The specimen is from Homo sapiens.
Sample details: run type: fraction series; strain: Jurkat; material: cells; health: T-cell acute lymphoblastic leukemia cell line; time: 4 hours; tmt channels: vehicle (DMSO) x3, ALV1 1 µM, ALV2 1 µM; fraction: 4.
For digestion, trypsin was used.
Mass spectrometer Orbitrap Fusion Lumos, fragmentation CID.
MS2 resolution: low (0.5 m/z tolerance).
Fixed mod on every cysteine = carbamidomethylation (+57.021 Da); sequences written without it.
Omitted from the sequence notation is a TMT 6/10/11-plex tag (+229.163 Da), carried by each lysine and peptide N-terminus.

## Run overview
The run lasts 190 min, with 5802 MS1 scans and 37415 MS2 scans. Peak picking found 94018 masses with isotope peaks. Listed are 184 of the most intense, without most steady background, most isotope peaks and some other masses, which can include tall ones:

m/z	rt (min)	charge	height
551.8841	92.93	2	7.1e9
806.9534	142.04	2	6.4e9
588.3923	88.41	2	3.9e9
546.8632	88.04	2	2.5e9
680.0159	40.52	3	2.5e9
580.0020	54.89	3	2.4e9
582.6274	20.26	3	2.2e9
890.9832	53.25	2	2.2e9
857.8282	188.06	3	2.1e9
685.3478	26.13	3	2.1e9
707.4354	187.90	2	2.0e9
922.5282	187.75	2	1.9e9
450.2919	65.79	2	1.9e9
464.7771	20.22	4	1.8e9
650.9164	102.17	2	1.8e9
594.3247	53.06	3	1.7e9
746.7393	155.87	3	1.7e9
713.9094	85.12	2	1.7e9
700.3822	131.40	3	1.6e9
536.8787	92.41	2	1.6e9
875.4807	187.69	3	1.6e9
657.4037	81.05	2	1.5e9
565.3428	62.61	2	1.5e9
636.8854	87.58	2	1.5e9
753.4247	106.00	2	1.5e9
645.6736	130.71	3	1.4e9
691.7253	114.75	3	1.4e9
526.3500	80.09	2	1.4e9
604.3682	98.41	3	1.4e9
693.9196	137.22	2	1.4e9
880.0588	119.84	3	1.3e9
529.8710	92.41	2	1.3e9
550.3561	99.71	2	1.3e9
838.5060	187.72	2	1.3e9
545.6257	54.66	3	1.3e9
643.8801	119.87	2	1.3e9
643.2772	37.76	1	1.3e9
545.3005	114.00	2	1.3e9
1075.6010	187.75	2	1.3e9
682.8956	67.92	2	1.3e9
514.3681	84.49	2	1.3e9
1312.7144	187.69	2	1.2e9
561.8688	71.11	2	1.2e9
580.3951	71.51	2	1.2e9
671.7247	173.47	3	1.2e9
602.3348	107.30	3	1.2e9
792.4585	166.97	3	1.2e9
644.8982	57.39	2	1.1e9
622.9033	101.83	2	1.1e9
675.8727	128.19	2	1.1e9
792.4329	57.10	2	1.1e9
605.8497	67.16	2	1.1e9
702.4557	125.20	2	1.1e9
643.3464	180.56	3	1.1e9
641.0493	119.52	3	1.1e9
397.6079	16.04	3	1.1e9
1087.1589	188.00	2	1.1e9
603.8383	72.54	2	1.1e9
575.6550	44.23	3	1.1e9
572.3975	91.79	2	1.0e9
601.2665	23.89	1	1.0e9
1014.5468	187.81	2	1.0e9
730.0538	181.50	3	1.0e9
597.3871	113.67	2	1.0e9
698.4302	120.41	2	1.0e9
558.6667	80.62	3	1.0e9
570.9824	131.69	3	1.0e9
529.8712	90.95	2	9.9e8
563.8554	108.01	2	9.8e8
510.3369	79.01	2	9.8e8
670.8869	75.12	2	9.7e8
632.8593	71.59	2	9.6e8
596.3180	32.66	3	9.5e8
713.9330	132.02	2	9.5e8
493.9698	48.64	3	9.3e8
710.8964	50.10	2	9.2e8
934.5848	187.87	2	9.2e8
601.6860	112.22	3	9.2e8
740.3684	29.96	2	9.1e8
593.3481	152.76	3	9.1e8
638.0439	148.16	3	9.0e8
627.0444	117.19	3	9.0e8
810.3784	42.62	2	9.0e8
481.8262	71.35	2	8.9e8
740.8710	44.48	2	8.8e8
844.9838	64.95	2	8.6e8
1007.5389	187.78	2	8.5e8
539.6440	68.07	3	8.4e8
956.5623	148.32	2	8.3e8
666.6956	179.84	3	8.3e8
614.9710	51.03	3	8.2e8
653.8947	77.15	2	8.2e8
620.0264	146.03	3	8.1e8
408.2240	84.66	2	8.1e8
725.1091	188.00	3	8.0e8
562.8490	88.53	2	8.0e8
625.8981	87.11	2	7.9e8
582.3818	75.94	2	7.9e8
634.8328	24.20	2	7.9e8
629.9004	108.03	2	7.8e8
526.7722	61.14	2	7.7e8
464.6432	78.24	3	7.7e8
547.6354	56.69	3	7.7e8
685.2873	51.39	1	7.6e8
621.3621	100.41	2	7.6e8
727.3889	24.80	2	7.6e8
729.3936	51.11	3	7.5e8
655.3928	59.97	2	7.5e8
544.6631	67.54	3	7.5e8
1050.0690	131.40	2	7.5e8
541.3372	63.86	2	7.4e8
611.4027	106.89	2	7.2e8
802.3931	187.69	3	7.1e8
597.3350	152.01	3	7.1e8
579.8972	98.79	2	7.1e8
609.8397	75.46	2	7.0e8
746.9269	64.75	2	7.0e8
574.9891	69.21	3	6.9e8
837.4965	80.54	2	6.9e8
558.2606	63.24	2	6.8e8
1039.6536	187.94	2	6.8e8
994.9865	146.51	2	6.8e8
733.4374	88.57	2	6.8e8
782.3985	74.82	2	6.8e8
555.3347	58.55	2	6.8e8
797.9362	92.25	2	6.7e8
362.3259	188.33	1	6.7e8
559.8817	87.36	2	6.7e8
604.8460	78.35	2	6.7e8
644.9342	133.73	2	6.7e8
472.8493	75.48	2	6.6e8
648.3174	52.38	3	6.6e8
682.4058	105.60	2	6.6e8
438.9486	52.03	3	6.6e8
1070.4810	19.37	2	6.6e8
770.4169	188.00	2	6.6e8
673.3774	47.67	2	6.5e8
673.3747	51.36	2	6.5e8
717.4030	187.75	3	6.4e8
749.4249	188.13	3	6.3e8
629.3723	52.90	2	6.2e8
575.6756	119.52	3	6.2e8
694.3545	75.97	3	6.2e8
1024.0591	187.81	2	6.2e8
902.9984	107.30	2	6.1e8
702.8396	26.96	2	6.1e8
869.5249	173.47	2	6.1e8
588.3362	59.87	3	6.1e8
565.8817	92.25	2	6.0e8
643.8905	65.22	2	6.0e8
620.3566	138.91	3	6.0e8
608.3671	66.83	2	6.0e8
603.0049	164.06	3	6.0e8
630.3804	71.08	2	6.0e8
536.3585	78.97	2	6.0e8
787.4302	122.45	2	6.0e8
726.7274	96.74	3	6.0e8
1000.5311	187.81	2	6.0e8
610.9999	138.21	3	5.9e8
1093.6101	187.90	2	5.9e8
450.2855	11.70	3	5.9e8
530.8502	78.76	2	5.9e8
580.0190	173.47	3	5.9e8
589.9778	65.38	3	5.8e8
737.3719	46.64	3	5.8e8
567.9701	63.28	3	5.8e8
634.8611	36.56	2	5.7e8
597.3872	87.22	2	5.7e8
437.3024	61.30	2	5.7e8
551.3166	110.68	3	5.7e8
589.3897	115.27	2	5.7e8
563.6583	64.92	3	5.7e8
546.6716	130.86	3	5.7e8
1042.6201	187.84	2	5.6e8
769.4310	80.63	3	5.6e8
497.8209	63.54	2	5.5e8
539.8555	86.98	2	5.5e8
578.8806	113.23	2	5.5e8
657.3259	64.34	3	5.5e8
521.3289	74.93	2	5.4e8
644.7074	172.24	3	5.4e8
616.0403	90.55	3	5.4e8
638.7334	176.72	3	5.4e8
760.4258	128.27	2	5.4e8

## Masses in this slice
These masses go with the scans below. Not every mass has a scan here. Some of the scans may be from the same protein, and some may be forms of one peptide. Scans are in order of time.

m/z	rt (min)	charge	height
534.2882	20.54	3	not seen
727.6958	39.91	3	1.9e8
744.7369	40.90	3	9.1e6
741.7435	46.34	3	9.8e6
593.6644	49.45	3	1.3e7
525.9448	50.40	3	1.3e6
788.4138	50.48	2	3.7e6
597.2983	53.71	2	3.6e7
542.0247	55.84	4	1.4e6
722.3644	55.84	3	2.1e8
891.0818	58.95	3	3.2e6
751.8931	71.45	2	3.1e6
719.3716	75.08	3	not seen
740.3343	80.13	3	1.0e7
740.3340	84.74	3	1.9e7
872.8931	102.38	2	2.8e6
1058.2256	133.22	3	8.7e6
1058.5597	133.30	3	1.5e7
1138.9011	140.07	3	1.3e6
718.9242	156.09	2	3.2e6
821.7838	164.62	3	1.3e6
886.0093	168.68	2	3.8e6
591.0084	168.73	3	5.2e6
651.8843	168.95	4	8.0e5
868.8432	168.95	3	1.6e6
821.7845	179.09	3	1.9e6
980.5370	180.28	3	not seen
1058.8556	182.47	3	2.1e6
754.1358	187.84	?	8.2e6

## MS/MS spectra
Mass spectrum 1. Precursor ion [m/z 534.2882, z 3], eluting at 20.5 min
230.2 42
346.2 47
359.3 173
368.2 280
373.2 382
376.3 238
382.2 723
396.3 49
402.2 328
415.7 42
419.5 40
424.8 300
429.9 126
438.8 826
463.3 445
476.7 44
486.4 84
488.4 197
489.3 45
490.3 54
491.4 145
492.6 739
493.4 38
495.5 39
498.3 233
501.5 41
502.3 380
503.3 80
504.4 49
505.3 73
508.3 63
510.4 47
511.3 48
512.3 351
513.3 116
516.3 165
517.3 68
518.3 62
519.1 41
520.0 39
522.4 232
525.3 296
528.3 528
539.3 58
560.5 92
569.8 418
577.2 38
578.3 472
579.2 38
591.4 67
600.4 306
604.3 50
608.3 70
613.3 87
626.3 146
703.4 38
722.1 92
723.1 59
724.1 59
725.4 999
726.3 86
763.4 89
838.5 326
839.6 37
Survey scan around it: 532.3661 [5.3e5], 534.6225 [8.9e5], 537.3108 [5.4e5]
First choice: GDHSHLFDSK (99%)
From: RNA-binding protein 12B (RBM12B, Q8IXT5)
Labelled peaks:
m/z 376.3: y1
m/z 463.3: y2
m/z 578.3: y3
m/z 725.4: y4
m/z 838.5: y5
m/z 488.4: y6^2+
m/z 600.4: y8^2+
m/z 402.2: b2
m/z 539.3: b3
m/z 626.3: b4
m/z 763.4: b5
m/z 382.2: b5^2+
m/z 438.8: b6^2+
m/z 512.3: b7^2+
m/z 569.8: b8^2+
m/z 613.3: b9^2+
m/z 359.3: y1-17
m/z 608.3: b4-18
m/z 373.2: b5-18^2+
m/z 429.9: b6-18^2+
m/z 511.3: a3
m/z 528.3: parent-18^3+
m/z 579.2: y3 M+1
m/z 726.3: y4 M+1
m/z 839.6: y5 M+1

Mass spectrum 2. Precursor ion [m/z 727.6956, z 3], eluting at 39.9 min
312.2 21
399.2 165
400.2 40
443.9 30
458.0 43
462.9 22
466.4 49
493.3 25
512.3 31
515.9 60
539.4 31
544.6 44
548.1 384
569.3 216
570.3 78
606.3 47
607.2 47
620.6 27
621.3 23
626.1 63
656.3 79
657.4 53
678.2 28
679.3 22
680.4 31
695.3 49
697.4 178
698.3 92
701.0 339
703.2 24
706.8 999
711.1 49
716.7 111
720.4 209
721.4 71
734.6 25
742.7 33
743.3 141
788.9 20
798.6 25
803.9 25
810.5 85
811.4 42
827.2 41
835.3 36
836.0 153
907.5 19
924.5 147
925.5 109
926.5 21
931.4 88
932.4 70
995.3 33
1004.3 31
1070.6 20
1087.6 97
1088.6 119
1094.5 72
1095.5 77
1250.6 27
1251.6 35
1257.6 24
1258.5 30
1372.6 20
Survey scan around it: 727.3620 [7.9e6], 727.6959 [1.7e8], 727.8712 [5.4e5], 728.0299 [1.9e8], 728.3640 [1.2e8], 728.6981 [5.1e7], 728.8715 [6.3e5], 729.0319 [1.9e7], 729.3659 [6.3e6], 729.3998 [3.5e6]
First choice: M[Oxidation]TQNPNYYNLQGISHR (99%)
From: U5 small nuclear ribonucleoprotein 200 kDa helicase (SNRNP200, O75643)
Labelled peaks:
m/z 312.2: y2
m/z 399.2: y3
m/z 512.3: y4
m/z 569.3: y5
m/z 697.4: y6
m/z 810.5: y7
m/z 924.5: y8
m/z 462.9: y8^2+
m/z 1087.6: y9
m/z 1250.6: y10
m/z 606.3: b3
m/z 720.4: b4
m/z 931.4: b6
m/z 1094.5: b7
m/z 548.1: b7^2+
m/z 1257.6: b8
m/z 743.3: b10^2+
m/z 835.3: b12^2+
m/z 680.4: y6-17
m/z 400.2: y3 M+1
m/z 570.3: y5 M+1
m/z 698.3: y6 M+1
m/z 721.4: b4 M+1
m/z 811.4: y7 M+1
m/z 925.5: y8 M+1

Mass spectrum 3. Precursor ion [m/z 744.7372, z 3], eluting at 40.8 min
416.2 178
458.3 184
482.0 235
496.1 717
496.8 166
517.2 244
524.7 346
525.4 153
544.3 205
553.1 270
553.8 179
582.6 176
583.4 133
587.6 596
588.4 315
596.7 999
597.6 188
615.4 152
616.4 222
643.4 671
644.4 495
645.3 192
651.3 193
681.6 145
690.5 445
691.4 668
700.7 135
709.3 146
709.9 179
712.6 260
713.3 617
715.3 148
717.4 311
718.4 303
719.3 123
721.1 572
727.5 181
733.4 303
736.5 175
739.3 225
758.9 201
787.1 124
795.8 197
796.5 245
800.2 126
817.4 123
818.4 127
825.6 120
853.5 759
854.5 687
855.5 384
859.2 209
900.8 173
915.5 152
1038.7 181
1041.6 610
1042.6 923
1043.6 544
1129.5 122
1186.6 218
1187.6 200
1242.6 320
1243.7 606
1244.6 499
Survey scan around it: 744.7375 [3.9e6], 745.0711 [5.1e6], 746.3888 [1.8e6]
First choice: GEQVPLHGGSPQVTVTGPSR (99%)
From: MLX-interacting protein (MLXIP, Q9HAP2)
Labelled peaks:
m/z 517.2: y5
m/z 616.4: y6
m/z 717.4: y7
m/z 1041.6: y10
m/z 1242.6: y13
m/z 690.5: y14^2+
m/z 544.3: b3
m/z 643.4: b4
m/z 853.5: b6
m/z 553.1: b9^2+
m/z 596.7: b10^2+
m/z 758.9: b13^2+
m/z 615.4: a4
m/z 416.2: y4 or b2

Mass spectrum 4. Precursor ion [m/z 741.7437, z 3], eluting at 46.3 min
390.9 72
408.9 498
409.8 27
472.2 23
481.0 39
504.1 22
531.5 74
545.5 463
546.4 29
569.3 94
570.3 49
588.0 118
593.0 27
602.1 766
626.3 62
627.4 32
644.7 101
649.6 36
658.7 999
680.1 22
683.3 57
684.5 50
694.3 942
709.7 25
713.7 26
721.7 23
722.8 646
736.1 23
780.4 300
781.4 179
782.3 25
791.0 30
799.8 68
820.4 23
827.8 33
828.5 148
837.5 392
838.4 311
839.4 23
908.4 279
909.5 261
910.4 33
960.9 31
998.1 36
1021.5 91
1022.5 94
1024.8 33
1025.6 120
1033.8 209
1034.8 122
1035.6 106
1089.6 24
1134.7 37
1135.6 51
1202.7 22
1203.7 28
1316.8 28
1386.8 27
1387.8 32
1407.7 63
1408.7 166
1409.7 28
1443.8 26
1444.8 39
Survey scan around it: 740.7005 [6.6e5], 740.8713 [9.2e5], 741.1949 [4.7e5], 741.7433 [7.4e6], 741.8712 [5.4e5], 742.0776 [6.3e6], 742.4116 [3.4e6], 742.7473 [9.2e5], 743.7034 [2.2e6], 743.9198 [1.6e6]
First choice: GKGDGSELLAGPGGPPAER (99%)
From: Proline-rich protein 12 (PRR12, Q9ULL5)
Labelled peaks:
m/z 472.2: y4
m/z 569.3: y5
m/z 626.3: y6
m/z 683.3: y7
m/z 780.4: y8
m/z 390.9: y8^2+
m/z 837.5: y9
m/z 908.4: y10
m/z 1021.5: y11
m/z 1134.7: y12
m/z 1407.7: y15
m/z 408.9: b4^2+
m/z 481.0: b6^2+
m/z 1089.6: b7
m/z 545.5: b7^2+
m/z 1202.7: b8
m/z 602.1: b8^2+
m/z 658.7: b9^2+
m/z 1386.8: b10
m/z 694.3: b10^2+
m/z 1443.8: b11
m/z 722.8: b11^2+
m/z 820.4: y9-17
m/z 781.4: y8 M+1

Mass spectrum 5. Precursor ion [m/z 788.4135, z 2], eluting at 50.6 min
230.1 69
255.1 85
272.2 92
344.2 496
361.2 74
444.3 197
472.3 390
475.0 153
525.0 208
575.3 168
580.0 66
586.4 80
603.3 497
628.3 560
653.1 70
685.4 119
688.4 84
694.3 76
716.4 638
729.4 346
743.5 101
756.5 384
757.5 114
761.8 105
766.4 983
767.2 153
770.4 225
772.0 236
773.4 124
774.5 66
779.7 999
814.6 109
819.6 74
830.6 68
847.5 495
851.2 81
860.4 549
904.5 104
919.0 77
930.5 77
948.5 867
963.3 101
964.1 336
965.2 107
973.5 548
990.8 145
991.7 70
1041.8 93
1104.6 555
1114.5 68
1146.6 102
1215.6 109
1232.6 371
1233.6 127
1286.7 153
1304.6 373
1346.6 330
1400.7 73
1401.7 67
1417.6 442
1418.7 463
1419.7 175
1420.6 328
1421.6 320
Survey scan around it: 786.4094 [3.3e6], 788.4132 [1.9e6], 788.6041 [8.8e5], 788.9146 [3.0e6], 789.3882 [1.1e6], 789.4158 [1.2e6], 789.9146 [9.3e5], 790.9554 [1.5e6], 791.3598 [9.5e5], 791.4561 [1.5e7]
First choice: NQMLMTPTSAPR (99%)
From: Inner centromere protein (INCENP, Q9NQS7)
Labelled peaks:
m/z 272.2: y2
m/z 628.3: y6
m/z 729.4: y7
m/z 860.4: y8
m/z 973.5: y9
m/z 1104.6: y10
m/z 1232.6: y11
m/z 344.2: b1
m/z 472.3: b2
m/z 603.3: b3
m/z 716.4: b4
m/z 847.5: b5
m/z 948.5: b6
m/z 1146.6: b8
m/z 1304.6: b10
m/z 1401.7: b11
m/z 255.1: y2-17
m/z 586.4: b3-17
m/z 830.6: b5-17
m/z 930.5: b6-18
m/z 1286.7: b10-18
m/z 444.3: a2
m/z 575.3: a3
m/z 688.4: a4
m/z 819.6: a5
m/z 1215.6: b9-18 or y11-17
m/z 779.7: parent-18^2+

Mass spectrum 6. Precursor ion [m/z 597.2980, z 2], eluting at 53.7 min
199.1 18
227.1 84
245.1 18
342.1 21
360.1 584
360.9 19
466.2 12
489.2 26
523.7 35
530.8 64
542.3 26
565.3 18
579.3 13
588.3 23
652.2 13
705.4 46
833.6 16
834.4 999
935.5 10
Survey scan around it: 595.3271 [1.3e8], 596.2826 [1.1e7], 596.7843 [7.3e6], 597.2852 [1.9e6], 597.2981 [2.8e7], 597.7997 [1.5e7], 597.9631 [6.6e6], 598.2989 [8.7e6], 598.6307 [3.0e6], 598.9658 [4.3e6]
First choice: LAQYEPED (90%)
From: Leucine zipper transcription factor-like protein 1 (LZTFL1, Q9NQ48)
Labelled peaks:
m/z 360.1: y3
m/z 489.2: y4
m/z 542.3: b3
m/z 705.4: b4
m/z 834.4: b5
m/z 245.1: y2-18
m/z 342.1: y3-18
m/z 588.3: parent-18^2+

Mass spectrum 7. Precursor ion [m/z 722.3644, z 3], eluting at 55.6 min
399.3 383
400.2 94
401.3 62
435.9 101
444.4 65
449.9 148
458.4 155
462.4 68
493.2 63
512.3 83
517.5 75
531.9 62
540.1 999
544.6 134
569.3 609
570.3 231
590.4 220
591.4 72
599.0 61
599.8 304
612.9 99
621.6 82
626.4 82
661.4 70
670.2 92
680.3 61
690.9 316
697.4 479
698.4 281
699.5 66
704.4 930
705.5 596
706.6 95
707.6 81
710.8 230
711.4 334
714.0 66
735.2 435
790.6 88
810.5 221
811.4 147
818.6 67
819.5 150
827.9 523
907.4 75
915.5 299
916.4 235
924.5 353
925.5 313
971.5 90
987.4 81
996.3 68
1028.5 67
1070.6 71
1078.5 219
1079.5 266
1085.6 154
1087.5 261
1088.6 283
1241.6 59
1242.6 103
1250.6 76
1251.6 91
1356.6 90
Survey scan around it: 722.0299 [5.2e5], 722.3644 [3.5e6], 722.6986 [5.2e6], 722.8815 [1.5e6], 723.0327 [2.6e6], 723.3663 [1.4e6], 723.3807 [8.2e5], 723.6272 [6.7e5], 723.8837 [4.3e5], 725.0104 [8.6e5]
Relative to scan 2, this peptide measures about 15.99 Da lighter. The peaks in common include that scan's y3, y4, y5, y6, y7, y8, y9 and y10. Moved by the same mass: scan 2's b3 to 590.4, b4 to 704.4, b6 to 915.5, b7 to 1078.5, b8 to 1241.6.
First choice: MTQNPNYYNLQGISHR (99%)
From: U5 small nuclear ribonucleoprotein 200 kDa helicase (SNRNP200, O75643)
Labelled peaks:
m/z 399.3: y3
m/z 512.3: y4
m/z 569.3: y5
m/z 697.4: y6
m/z 810.5: y7
m/z 924.5: y8
m/z 1087.5: y9
m/z 544.6: y9^2+
m/z 1250.6: y10
m/z 462.4: b2
m/z 590.4: b3
m/z 704.4: b4
m/z 915.5: b6
m/z 458.4: b6^2+
m/z 1078.5: b7
m/z 1241.6: b8
m/z 621.6: b8^2+
m/z 735.2: b10^2+
m/z 827.9: b12^2+
m/z 680.3: y6-17
m/z 907.4: y8-17
m/z 1070.6: y9-17
m/z 444.4: b2-18
m/z 818.6: b12-18^2+
m/z 400.2: y3 M+1
m/z 570.3: y5 M+1
m/z 591.4: b3 M+1
m/z 698.4: y6 M+1
m/z 811.4: y7 M+1

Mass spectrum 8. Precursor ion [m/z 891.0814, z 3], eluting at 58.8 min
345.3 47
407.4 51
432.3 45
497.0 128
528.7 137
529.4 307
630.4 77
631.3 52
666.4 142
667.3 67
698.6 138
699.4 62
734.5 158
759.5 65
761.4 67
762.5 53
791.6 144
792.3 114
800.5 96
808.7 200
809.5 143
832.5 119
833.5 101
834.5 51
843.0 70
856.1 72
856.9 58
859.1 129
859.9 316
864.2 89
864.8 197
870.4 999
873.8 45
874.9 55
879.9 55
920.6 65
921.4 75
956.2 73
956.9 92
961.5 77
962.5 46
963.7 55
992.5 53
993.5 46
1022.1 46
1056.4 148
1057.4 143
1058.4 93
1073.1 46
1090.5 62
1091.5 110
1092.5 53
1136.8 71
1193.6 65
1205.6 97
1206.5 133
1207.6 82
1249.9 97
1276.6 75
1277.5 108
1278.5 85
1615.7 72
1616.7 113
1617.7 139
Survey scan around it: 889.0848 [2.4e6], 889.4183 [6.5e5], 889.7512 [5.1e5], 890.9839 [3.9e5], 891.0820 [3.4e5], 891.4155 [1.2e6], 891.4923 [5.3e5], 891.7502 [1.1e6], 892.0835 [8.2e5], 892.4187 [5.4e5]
First choice: DSPHM[Oxidation]QDPNQADEEAMTQIIR (99%)
From: Nuclear transcription factor Y subunit alpha (NFYA, P23511)
Labelled peaks:
m/z 529.4: y4
m/z 630.4: y5
m/z 761.4: y6
m/z 832.5: y7
m/z 961.5: y8
m/z 1090.5: y9
m/z 1205.6: y10
m/z 1276.6: y11
m/z 1615.7: y14
m/z 808.7: y14^2+
m/z 345.3: b1
m/z 432.3: b2
m/z 666.4: b4
m/z 407.4: b5^2+
m/z 1056.4: b7
m/z 528.7: b7^2+
m/z 698.6: b10^2+
m/z 791.6: b12^2+
m/z 856.1: b13^2+
m/z 920.6: b14^2+
m/z 956.2: b15^2+
m/z 667.3: b4 M+1
m/z 962.5: y8 M+1

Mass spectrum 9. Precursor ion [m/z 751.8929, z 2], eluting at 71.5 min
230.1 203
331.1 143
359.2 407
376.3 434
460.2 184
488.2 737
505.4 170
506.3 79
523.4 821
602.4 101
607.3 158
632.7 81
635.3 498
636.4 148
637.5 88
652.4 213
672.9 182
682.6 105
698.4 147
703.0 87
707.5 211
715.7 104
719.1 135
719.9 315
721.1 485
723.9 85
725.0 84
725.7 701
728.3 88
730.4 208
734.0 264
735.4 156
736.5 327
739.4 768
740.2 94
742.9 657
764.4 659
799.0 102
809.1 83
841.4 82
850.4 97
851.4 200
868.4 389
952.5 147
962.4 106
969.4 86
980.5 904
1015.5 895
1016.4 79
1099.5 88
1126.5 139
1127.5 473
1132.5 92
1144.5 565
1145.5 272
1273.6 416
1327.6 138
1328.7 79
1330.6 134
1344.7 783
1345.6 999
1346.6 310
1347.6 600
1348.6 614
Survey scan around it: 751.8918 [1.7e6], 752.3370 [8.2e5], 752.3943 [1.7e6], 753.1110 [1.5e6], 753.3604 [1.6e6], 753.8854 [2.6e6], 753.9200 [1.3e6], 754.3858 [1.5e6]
First choice: EEFESEFK (99%)
From: Serine/threonine-protein kinase MRCK alpha (CDC42BPA, Q5VT25)
Labelled peaks:
m/z 376.3: y1
m/z 523.4: y2
m/z 652.4: y3
m/z 739.4: y4
m/z 868.4: y5
m/z 1015.5: y6
m/z 1144.5: y7
m/z 359.2: b1
m/z 488.2: b2
m/z 635.3: b3
m/z 764.4: b4
m/z 851.4: b5
m/z 980.5: b6
m/z 1127.5: b7
m/z 505.4: y2-18
m/z 850.4: y5-18
m/z 962.4: b6-18
m/z 331.1: a1
m/z 460.2: a2
m/z 607.3: a3
m/z 1099.5: a7
m/z 742.9: parent-18^2+
m/z 636.4: b3 M+1
m/z 1016.4: y6 M+1
m/z 1145.5: y7 M+1

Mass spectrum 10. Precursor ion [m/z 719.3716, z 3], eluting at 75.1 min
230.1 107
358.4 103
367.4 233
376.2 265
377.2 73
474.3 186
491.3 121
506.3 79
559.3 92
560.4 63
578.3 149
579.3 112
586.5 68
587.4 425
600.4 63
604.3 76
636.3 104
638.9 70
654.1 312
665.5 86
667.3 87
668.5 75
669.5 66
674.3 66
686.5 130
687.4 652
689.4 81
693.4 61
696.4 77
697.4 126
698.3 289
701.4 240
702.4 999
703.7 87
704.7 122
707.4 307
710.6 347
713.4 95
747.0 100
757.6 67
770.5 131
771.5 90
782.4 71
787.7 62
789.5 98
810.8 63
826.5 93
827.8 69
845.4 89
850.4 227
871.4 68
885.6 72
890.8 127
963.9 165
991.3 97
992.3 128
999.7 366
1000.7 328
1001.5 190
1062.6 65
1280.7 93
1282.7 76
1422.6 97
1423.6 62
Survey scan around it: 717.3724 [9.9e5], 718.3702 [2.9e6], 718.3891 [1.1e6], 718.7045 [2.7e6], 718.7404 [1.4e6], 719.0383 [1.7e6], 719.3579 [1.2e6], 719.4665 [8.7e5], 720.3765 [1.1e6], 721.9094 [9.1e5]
First choice: not identified

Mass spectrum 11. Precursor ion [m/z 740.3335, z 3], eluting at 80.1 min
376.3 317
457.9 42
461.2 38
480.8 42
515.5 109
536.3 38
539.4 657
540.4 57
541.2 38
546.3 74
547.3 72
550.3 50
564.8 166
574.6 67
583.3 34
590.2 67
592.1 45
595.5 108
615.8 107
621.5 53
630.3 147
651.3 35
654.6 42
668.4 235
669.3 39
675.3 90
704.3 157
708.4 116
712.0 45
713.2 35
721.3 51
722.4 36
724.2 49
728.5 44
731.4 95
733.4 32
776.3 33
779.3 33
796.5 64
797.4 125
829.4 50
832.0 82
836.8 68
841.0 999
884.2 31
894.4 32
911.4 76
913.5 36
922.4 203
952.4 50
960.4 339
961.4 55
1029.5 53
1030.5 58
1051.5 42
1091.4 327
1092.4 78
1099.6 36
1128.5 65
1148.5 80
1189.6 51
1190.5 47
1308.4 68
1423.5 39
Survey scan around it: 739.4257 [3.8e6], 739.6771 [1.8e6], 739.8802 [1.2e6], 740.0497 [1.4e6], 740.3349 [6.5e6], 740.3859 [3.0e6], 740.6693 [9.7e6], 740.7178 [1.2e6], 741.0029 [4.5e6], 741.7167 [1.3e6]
First choice: FM[Oxidation]SDAYMGCDQEYK (99%)
From: U5 small nuclear ribonucleoprotein 200 kDa helicase (SNRNP200, O75643)
Labelled peaks:
m/z 376.3: y1
m/z 539.4: y2
m/z 668.4: y3
m/z 796.5: y4
m/z 911.4: y5
m/z 536.3: y6^2+
m/z 1128.5: y7
m/z 564.8: y7^2+
m/z 630.3: y8^2+
m/z 712.0: y9^2+
m/z 797.4: b5
m/z 960.4: b6
m/z 1091.4: b7
m/z 546.3: b7^2+
m/z 1148.5: b8
m/z 1308.4: b9
m/z 1423.5: b10
m/z 776.3: b11^2+
m/z 841.0: b12^2+
m/z 894.4: y5-17
m/z 708.4: b4-18
m/z 832.0: b12-18^2+
m/z 583.3: a3
m/z 540.4: y2 M+1
m/z 669.3: y3 M+1
m/z 961.4: b6 M+1
m/z 1092.4: b7 M+1

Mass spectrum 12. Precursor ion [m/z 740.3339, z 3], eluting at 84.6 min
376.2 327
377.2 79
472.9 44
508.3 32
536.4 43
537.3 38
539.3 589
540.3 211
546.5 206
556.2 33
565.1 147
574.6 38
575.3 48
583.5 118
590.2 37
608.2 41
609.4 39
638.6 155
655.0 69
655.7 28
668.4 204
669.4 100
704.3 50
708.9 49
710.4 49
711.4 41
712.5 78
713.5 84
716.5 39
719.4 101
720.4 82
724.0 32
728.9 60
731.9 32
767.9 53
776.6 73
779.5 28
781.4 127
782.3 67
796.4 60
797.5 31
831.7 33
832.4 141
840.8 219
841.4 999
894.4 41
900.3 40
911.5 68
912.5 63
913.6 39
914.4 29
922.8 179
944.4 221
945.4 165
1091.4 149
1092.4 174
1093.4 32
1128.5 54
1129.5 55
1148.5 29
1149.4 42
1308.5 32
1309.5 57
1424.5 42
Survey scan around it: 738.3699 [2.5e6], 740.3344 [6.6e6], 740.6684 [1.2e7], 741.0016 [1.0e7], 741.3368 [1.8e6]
Same precursor as scan 11, but 5 min later. A modification may sit on another residue here, which would move the fragments between the two sites. Shared peaks include scan 11's b12^2+, y1, y2, y3, y4, y5, y7 and y7^2+.
First choice: FMSDAYM[Oxidation]GCDQEYK (99%)
From: U5 small nuclear ribonucleoprotein 200 kDa helicase (SNRNP200, O75643)
Labelled peaks:
m/z 376.2: y1
m/z 539.3: y2
m/z 668.4: y3
m/z 796.4: y4
m/z 911.5: y5
m/z 1128.5: y7
m/z 565.1: y7^2+
m/z 638.6: y8^2+
m/z 508.3: b2
m/z 710.4: b4
m/z 781.4: b5
m/z 944.4: b6
m/z 1091.4: b7
m/z 546.5: b7^2+
m/z 1148.5: b8
m/z 1308.5: b9
m/z 840.8: b12^2+
m/z 922.8: b13^2+
m/z 779.5: y4-17
m/z 894.4: y5-17
m/z 540.3: y2 M+1
m/z 669.4: y3 M+1
m/z 782.3: b5 M+1
m/z 797.5: y4 M+1
m/z 945.4: b6 M+1

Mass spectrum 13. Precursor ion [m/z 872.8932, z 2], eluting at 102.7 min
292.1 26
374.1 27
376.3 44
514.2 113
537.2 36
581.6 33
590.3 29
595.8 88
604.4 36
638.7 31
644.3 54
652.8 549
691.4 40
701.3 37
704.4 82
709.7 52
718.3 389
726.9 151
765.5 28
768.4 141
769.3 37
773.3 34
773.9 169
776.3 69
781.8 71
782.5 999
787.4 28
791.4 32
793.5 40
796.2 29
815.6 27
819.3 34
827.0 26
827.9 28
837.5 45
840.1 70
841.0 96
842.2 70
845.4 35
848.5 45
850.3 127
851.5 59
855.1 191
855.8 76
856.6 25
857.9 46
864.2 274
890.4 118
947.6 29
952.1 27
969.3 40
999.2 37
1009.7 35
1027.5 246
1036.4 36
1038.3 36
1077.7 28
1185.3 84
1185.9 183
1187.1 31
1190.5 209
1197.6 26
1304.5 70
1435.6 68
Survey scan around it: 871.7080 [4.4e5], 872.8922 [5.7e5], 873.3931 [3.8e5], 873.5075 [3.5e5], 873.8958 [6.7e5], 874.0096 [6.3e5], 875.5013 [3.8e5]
First choice: LCSWNHYNMQY (99%)
From: Periodic tryptophan protein 2 homolog (PWP2, Q15269)
Labelled peaks:
m/z 718.3: y5
m/z 969.3: y7
m/z 590.3: b3
m/z 776.3: b4
m/z 890.4: b5
m/z 1027.5: b6
m/z 514.2: b6^2+
m/z 1190.5: b7
m/z 595.8: b7^2+
m/z 1304.5: b8
m/z 652.8: b8^2+
m/z 1435.6: b9
m/z 782.5: b10^2+
m/z 292.1: y2-18
m/z 537.2: y4-18
m/z 701.3: y5-17
m/z 864.2: parent-18^2+

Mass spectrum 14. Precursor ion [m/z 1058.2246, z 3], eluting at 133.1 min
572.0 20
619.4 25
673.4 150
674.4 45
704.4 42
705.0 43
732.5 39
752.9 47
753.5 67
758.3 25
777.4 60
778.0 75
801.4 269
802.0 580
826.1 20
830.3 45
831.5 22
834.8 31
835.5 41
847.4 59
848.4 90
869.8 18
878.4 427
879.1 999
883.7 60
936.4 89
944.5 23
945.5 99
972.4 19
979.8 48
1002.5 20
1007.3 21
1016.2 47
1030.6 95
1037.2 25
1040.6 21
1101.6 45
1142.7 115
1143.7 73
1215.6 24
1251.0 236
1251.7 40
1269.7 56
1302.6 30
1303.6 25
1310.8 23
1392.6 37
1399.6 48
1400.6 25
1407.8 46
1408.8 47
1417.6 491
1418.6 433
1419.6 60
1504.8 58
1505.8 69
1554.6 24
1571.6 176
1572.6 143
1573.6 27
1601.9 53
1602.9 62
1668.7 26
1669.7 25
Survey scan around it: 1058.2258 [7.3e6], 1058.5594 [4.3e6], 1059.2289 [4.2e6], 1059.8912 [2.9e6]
First choice: CPSVPTTENSDPGPPPPAPTLVINEK (99%)
From: DNA-directed RNA polymerase III subunit RPC3 (POLR3C, Q9BUI4)
Labelled peaks:
m/z 619.4: y3
m/z 732.5: y4
m/z 1142.7: y8
m/z 1310.8: y10
m/z 1407.8: y11
m/z 1504.8: y12
m/z 752.9: y12^2+
m/z 1601.9: y13
m/z 801.4: y13^2+
m/z 878.4: y15^2+
m/z 936.4: y16^2+
m/z 979.8: y17^2+
m/z 1251.0: y22^2+
m/z 673.4: b4
m/z 972.4: b7
m/z 1101.6: b8
m/z 1215.6: b9
m/z 1302.6: b10
m/z 1417.6: b11
m/z 1571.6: b13
m/z 1668.7: b14
m/z 674.4: b4 M+1
m/z 1143.7: y8 M+1
m/z 1303.6: b10 M+1
m/z 1408.8: y11 M+1
m/z 1418.6: b11 M+1
m/z 1572.6: b13 M+1
m/z 1602.9: y13 M+1
m/z 1669.7: b14 M+1

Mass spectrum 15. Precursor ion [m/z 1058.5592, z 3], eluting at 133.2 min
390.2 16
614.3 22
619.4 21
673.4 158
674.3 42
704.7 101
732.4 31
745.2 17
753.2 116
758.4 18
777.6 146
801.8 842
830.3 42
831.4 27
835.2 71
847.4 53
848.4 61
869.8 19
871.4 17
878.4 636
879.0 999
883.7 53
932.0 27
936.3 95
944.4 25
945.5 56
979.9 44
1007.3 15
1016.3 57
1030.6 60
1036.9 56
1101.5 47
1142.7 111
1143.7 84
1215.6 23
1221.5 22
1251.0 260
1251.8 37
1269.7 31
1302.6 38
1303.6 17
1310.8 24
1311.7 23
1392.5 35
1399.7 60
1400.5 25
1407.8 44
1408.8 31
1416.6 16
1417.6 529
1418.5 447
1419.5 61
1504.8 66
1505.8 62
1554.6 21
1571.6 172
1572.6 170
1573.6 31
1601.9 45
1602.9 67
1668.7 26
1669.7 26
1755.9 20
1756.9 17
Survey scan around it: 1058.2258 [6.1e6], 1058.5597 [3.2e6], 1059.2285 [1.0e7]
First choice: CPSVPTTENSDPGPPPPAPTLVINEK with an M+1 precursor (90%) / CPSVPTTEN[Deamidated]SDPGPPPPAPTLVINEK (5%)
The extra dalton could be deamidation or an isotope peak.
From: DNA-directed RNA polymerase III subunit RPC3 (POLR3C, Q9BUI4)
Labelled peaks under the best match:
m/z 619.4: y3
m/z 732.4: y4
m/z 1142.7: y8
m/z 1310.8: y10
m/z 1407.8: y11
m/z 704.7: y11^2+
m/z 1504.8: y12
m/z 753.2: y12^2+
m/z 1601.9: y13
m/z 801.8: y13^2+
m/z 1755.9: y15
m/z 878.4: y15^2+
m/z 936.3: y16^2+
m/z 1251.0: y22^2+
m/z 390.2: b1
m/z 673.4: b4
m/z 871.4: b6
m/z 1101.5: b8
m/z 1215.6: b9
m/z 1302.6: b10
m/z 1417.6: b11
m/z 1571.6: b13
m/z 1668.7: b14
m/z 932.0: b16^2+
m/z 1554.6: b13-17
m/z 777.6: b13-18^2+
m/z 674.3: b4 M+1
m/z 1143.7: y8 M+1
m/z 1303.6: b10 M+1
m/z 1311.7: y10 M+1
m/z 1408.8: y11 M+1
m/z 1418.5: b11 M+1
m/z 1505.8: y12 M+1
m/z 1572.6: b13 M+1
m/z 1669.7: b14 M+1
m/z 1756.9: y15 M+1

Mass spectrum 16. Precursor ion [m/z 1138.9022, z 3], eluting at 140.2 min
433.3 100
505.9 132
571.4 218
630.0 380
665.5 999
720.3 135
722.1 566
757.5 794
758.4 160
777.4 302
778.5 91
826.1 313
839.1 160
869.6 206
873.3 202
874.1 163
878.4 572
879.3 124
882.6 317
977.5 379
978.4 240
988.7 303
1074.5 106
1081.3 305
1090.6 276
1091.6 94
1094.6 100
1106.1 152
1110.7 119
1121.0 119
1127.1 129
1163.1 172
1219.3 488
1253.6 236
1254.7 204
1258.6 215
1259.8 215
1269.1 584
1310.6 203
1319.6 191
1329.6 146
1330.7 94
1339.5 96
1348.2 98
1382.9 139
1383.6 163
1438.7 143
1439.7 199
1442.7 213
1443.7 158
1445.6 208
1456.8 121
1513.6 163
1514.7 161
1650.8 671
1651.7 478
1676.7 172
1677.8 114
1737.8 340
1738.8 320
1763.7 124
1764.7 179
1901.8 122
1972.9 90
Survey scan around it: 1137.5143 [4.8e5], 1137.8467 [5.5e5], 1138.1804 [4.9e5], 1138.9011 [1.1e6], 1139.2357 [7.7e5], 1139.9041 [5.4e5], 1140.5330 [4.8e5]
First choice: QQGHFNSMVALAYSPDGQYIVTGGDDGK with an M+1 precursor (70%) / QQGHFNSMVALAYSPDGQ[Deamidated]YIVTGGDDGK (10%) / QQGHFN[Deamidated]SMVALAYSPDGQYIVTGGDDGK (5%)
The extra dalton could be deamidation or an isotope peak.
From: Periodic tryptophan protein 2 homolog (PWP2, Q15269)
Labelled peaks under the best match:
m/z 433.3: y2
m/z 720.3: y5
m/z 777.4: y6
m/z 878.4: y7
m/z 977.5: y8
m/z 1090.6: y9
m/z 1253.6: y10
m/z 1438.7: y12
m/z 1650.8: y14
m/z 826.1: y14^2+
m/z 1737.8: y15
m/z 869.6: y15^2+
m/z 1258.6: b9
m/z 630.0: b9^2+
m/z 1329.6: b10
m/z 665.5: b10^2+
m/z 1442.7: b11
m/z 722.1: b11^2+
m/z 757.5: b12^2+
m/z 1676.7: b13
m/z 839.1: b13^2+
m/z 882.6: b14^2+
m/z 988.7: b16^2+
m/z 1081.3: b18^2+
m/z 1219.3: b20^2+
m/z 1269.1: b21^2+
m/z 1319.6: b22^2+
m/z 778.5: y6 M+1
m/z 879.3: y7 M+1
m/z 978.4: y8 M+1
m/z 1091.6: y9 M+1
m/z 1254.7: y10 M+1
m/z 1259.8: b9 M+1
m/z 1330.7: b10 M+1
m/z 1443.7: b11 M+1
m/z 1651.7: y14 M+1
m/z 1677.8: b13 M+1
m/z 1738.8: y15 M+1

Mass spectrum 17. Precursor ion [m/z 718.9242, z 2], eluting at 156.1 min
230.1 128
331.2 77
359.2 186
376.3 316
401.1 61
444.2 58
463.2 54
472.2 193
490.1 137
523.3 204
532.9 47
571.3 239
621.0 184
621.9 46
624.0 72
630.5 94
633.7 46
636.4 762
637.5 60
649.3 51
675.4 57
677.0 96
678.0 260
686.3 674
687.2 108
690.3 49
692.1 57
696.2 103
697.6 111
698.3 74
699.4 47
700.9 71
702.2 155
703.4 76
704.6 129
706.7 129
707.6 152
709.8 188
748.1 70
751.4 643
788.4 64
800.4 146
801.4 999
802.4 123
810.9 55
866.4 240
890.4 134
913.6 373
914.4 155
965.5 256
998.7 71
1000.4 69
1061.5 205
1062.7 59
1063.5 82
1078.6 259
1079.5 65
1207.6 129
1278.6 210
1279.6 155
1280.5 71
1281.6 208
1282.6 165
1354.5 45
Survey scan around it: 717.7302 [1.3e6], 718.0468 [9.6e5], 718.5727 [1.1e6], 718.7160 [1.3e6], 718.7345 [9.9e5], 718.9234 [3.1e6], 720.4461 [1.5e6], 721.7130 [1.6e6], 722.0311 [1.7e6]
First choice: ELVDDLFK (99%)
From: NSFL1 cofactor p47 (NSFL1C, Q9UNZ2)
Labelled peaks:
m/z 376.3: y1
m/z 523.3: y2
m/z 636.4: y3
m/z 751.4: y4
m/z 866.4: y5
m/z 965.5: y6
m/z 1078.6: y7
m/z 359.2: b1
m/z 472.2: b2
m/z 571.3: b3
m/z 686.3: b4
m/z 801.4: b5
m/z 1061.5: b7
m/z 331.2: a1
m/z 444.2: a2
m/z 709.8: parent-18^2+
m/z 637.5: y3 M+1
m/z 687.2: b4 M+1
m/z 802.4: b5 M+1
m/z 1062.7: b7 M+1
m/z 1079.5: y7 M+1

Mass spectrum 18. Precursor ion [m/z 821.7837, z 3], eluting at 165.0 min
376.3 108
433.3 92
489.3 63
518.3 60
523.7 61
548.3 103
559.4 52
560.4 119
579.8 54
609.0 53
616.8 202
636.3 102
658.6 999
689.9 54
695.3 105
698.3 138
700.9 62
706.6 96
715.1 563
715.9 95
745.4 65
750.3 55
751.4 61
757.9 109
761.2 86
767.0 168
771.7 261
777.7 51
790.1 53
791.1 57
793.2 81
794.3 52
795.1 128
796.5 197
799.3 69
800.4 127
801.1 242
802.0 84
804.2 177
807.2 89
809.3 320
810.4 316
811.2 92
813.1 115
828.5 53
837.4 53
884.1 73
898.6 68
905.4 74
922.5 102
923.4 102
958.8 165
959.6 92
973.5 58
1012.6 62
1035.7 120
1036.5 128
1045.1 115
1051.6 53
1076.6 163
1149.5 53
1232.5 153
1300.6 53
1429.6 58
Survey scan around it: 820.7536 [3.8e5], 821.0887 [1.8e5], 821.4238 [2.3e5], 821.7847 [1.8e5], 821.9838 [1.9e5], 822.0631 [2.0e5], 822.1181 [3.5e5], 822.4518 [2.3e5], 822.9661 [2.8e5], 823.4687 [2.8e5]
First choice: MVVTGDNVGNVILLNM[Oxidation]DGK (90%)
From: DNA damage-binding protein 2 (DDB2, Q92466)
Labelled peaks:
m/z 376.3: y1
m/z 433.3: y2
m/z 548.3: y3
m/z 695.3: y4
m/z 809.3: y5
m/z 922.5: y6
m/z 518.3: y7^2+
m/z 559.4: b3
m/z 609.0: b10^2+
m/z 658.6: b11^2+
m/z 715.1: b12^2+
m/z 771.7: b13^2+
m/z 958.8: b16^2+
m/z 905.4: y6-17
m/z 700.9: y11-18^2+
m/z 1035.7: y7 or b18-18^2+

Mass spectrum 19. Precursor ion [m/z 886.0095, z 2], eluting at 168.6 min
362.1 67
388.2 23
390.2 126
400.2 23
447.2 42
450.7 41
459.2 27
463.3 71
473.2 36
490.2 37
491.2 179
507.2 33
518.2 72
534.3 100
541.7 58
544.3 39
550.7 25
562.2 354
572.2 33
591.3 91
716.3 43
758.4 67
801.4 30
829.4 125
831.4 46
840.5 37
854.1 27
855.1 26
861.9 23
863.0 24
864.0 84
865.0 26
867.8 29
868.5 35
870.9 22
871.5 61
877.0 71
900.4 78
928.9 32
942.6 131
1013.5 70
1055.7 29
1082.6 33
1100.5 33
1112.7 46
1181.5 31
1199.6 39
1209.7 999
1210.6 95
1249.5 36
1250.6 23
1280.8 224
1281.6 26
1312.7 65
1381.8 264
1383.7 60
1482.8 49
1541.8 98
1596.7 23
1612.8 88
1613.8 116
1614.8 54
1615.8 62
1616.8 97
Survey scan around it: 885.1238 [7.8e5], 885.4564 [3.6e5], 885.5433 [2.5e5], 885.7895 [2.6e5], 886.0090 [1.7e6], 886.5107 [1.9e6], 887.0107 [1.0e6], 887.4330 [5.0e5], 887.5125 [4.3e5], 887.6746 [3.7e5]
First choice: CTAPGLALSVLAVGGR (99%)
From: Vacuolar fusion protein MON1 homolog B (MON1B, Q7L1V2)
Labelled peaks:
m/z 388.2: y4
m/z 459.2: y5
m/z 572.2: y6
m/z 758.4: y8
m/z 871.5: y9
m/z 942.6: y10
m/z 1055.7: y11
m/z 1112.7: y12
m/z 1209.7: y13
m/z 1280.8: y14
m/z 1381.8: y15
m/z 390.2: b1
m/z 491.2: b2
m/z 562.2: b3
m/z 716.3: b5
m/z 829.4: b6
m/z 900.4: b7
m/z 1013.5: b8
m/z 1100.5: b9
m/z 1199.6: b10
m/z 1312.7: b11
m/z 1383.7: b12
m/z 1482.8: b13
m/z 1596.7: b15
m/z 473.2: b2-18
m/z 544.3: b3-18
m/z 1082.6: b9-18
m/z 1181.5: b10-18
m/z 362.1: a1
m/z 463.3: a2
m/z 534.3: a3
m/z 801.4: a6
m/z 877.0: parent-18^2+
m/z 1210.6: y13 M+1
m/z 1281.6: y14 M+1

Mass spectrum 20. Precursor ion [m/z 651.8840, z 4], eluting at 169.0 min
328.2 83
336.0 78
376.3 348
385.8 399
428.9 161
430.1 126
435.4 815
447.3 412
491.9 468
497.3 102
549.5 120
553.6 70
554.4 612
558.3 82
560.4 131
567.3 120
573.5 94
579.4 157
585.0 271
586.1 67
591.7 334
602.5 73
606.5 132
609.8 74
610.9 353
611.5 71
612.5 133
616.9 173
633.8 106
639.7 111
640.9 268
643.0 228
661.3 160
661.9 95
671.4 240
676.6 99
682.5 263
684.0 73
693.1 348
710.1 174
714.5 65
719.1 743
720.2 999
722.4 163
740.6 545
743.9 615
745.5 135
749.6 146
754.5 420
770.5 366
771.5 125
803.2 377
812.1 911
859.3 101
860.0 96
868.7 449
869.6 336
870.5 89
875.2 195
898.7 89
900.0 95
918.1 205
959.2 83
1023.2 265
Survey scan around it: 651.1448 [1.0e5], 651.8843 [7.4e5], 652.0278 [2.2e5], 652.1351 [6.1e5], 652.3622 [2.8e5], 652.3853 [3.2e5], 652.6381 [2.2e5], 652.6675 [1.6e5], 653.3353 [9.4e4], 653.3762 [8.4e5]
First choice: SLQLVVLDADTINHPAQLAK (99%)
From: Voltage-dependent L-type calcium channel subunit beta-3 (CACNB3, P54284)
Labelled peaks:
m/z 376.3: y1
m/z 447.3: y2
m/z 560.4: y3
m/z 428.9: y6^2+
m/z 554.4: y8^2+
m/z 610.9: y9^2+
m/z 661.3: y10^2+
m/z 719.1: y11^2+
m/z 754.5: y12^2+
m/z 812.1: y13^2+
m/z 868.7: y14^2+
m/z 918.1: y15^2+
m/z 558.3: b3
m/z 671.4: b4
m/z 770.5: b5
m/z 693.1: b11^2+
m/z 749.6: b12^2+
m/z 875.2: b14^2+
m/z 959.2: b16^2+
m/z 1023.2: b17^2+
m/z 745.5: y12-18^2+
m/z 684.0: b11-18^2+
m/z 740.6: b12-18^2+
m/z 497.3: y7^2+ or y12-18^3+
m/z 771.5: b5 M+1

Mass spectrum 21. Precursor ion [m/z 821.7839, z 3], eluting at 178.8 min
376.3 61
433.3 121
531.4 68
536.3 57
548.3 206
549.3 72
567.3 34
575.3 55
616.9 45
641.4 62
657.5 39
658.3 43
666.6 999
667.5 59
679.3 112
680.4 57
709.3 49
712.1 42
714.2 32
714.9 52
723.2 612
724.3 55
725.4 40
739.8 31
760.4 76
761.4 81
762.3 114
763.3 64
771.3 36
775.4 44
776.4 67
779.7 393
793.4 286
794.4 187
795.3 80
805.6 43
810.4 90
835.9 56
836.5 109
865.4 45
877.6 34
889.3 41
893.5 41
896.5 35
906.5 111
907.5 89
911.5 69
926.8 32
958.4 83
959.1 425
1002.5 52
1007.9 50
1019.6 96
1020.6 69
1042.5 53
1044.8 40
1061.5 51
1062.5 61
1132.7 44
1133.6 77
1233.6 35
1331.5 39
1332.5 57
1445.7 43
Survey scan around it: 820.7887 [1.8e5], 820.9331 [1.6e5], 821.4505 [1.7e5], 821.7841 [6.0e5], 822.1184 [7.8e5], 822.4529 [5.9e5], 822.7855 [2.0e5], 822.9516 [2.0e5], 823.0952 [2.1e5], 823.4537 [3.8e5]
The same precursor as scan 18, but 14 min later. A modification may sit on another residue here, which would move the fragments between the two sites. Recurring here: that scan's b16^2+, y1, y2 and y3.
First choice: M[Oxidation]VVTGDNVGNVILLNMDGK (99%)
From: DNA damage-binding protein 2 (DDB2, Q92466)
Labelled peaks:
m/z 376.3: y1
m/z 433.3: y2
m/z 548.3: y3
m/z 679.3: y4
m/z 793.4: y5
m/z 906.5: y6
m/z 1019.6: y7
m/z 1132.7: y8
m/z 575.3: b3
m/z 1061.5: b8
m/z 666.6: b11^2+
m/z 723.2: b12^2+
m/z 779.7: b13^2+
m/z 958.4: b16^2+
m/z 775.4: y5-18
m/z 776.4: y5-17
m/z 1002.5: y7-17
m/z 658.3: b4-18
m/z 549.3: y3 M+1
m/z 680.4: y4 M+1
m/z 794.4: y5 M+1
m/z 1020.6: y7 M+1

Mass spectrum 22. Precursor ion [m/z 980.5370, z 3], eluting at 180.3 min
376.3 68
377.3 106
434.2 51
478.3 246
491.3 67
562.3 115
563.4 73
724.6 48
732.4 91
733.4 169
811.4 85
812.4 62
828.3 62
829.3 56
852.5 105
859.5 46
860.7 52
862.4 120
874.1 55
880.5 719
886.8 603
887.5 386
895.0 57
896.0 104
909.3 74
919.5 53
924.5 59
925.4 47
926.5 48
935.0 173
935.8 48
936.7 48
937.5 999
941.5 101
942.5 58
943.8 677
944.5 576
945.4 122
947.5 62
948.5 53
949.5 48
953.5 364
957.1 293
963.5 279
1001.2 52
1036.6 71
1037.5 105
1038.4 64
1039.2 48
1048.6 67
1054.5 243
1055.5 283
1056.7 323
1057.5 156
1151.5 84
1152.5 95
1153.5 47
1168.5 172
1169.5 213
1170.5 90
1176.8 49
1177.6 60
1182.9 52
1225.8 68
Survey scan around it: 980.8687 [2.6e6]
First choice: no reliable match

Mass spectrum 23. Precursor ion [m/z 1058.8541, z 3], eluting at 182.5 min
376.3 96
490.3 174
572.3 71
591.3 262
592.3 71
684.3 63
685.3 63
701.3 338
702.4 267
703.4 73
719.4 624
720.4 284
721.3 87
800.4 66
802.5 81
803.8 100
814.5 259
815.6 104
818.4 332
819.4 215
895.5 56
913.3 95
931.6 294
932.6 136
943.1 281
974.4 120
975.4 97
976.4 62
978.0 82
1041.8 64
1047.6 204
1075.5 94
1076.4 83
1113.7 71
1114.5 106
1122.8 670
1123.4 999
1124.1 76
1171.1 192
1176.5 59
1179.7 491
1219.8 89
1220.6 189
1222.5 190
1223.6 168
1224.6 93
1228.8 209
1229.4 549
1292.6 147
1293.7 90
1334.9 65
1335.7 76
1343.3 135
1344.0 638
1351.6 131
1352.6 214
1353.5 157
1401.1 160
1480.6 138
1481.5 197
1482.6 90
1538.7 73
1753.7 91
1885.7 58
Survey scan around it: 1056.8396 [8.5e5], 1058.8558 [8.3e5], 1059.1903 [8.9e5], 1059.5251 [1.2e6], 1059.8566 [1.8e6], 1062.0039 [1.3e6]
First choice: QTLELCTFEEGSQMDNMLVQTNK (99%)
From: Zinc finger and BTB domain-containing protein 2 (ZBTB2, Q8N680)
Labelled peaks:
m/z 376.3: y1
m/z 490.3: y2
m/z 591.3: y3
m/z 719.4: y4
m/z 818.4: y5
m/z 931.6: y6
m/z 1176.5: y8
m/z 572.3: b3
m/z 701.3: b4
m/z 814.5: b5
m/z 974.4: b6
m/z 1075.5: b7
m/z 1222.5: b8
m/z 1351.6: b9
m/z 1480.6: b10
m/z 1122.8: b17^2+
m/z 1292.6: b20^2+
m/z 1343.3: b21^2+
m/z 800.4: y5-18
m/z 684.3: b4-17
m/z 803.8: b12-18^2+
m/z 1113.7: b17-18^2+
m/z 1219.8: b19-18^2+
m/z 1228.8: b19^2+ or y19-18^2+
m/z 592.3: y3 M+1
m/z 720.4: y4 M+1
m/z 815.6: b5 M+1
m/z 932.6: y6 M+1
m/z 1223.6: b8 M+1

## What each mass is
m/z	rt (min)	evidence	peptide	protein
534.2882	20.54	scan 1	GDHSHLFDSK	RBM12B
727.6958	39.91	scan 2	M[Oxidation]TQNPNYYNLQGISHR	SNRNP200
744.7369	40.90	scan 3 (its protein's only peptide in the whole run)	GEQVPLHGGSPQVTVTGPSR	MLXIP (rests on one peptide)
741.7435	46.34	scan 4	GKGDGSELLAGPGGPPAER	PRR12
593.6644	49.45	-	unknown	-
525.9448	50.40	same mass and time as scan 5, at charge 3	NQMLMTPTSAPR	INCENP
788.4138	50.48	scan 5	NQMLMTPTSAPR	INCENP
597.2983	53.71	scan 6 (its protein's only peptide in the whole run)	LAQYEPED	LZTFL1 (rests on one peptide)
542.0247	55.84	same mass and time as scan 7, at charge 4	MTQNPNYYNLQGISHR	SNRNP200
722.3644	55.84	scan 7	MTQNPNYYNLQGISHR	SNRNP200
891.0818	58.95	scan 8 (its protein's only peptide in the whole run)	DSPHM[Oxidation]QDPNQADEEAMTQIIR	NFYA (rests on one peptide)
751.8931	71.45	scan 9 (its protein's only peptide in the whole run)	EEFESEFK	CDC42BPA (rests on one peptide)
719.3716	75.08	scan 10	unknown	-
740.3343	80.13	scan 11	FM[Oxidation]SDAYMGCDQEYK	SNRNP200
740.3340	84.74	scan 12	FMSDAYM[Oxidation]GCDQEYK	SNRNP200
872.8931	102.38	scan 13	LCSWNHYNMQY	PWP2
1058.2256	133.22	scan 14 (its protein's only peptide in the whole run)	CPSVPTTENSDPGPPPPAPTLVINEK	POLR3C (rests on one peptide)
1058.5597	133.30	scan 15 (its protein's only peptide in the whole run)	CPSVPTTENSDPGPPPPAPTLVINEK with an M+1 precursor	POLR3C (rests on one peptide)
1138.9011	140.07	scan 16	QQGHFNSMVALAYSPDGQYIVTGGDDGK with an M+1 precursor (uncertain)	PWP2
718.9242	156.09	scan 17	ELVDDLFK	NSFL1C
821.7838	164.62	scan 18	MVVTGDNVGNVILLNM[Oxidation]DGK	DDB2
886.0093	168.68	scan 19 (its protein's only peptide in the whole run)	CTAPGLALSVLAVGGR	MON1B (rests on one peptide)
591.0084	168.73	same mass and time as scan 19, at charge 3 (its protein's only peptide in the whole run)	CTAPGLALSVLAVGGR	MON1B (rests on one peptide)
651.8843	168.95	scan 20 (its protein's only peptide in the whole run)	SLQLVVLDADTINHPAQLAK	CACNB3 (rests on one peptide)
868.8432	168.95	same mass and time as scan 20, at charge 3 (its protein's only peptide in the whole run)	SLQLVVLDADTINHPAQLAK	CACNB3 (rests on one peptide)
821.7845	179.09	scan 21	M[Oxidation]VVTGDNVGNVILLNMDGK	DDB2
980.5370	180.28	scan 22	unknown	-
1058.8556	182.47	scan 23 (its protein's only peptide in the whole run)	QTLELCTFEEGSQMDNMLVQTNK	ZBTB2 (rests on one peptide)
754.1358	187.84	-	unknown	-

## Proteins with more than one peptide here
- Scans 2, 7, 11 and 12: 2 peptides of U5 small nuclear ribonucleoprotein 200 kDa helicase (SNRNP200, O75643). These scans cover residues 1764-1779 and 2108-2121 of its 2136 residues.
- Scans 13 and 16: 2 peptides of Periodic tryptophan protein 2 homolog (PWP2, Q15269). These scans cover residues 369-396 and 862-872 of its 919 residues.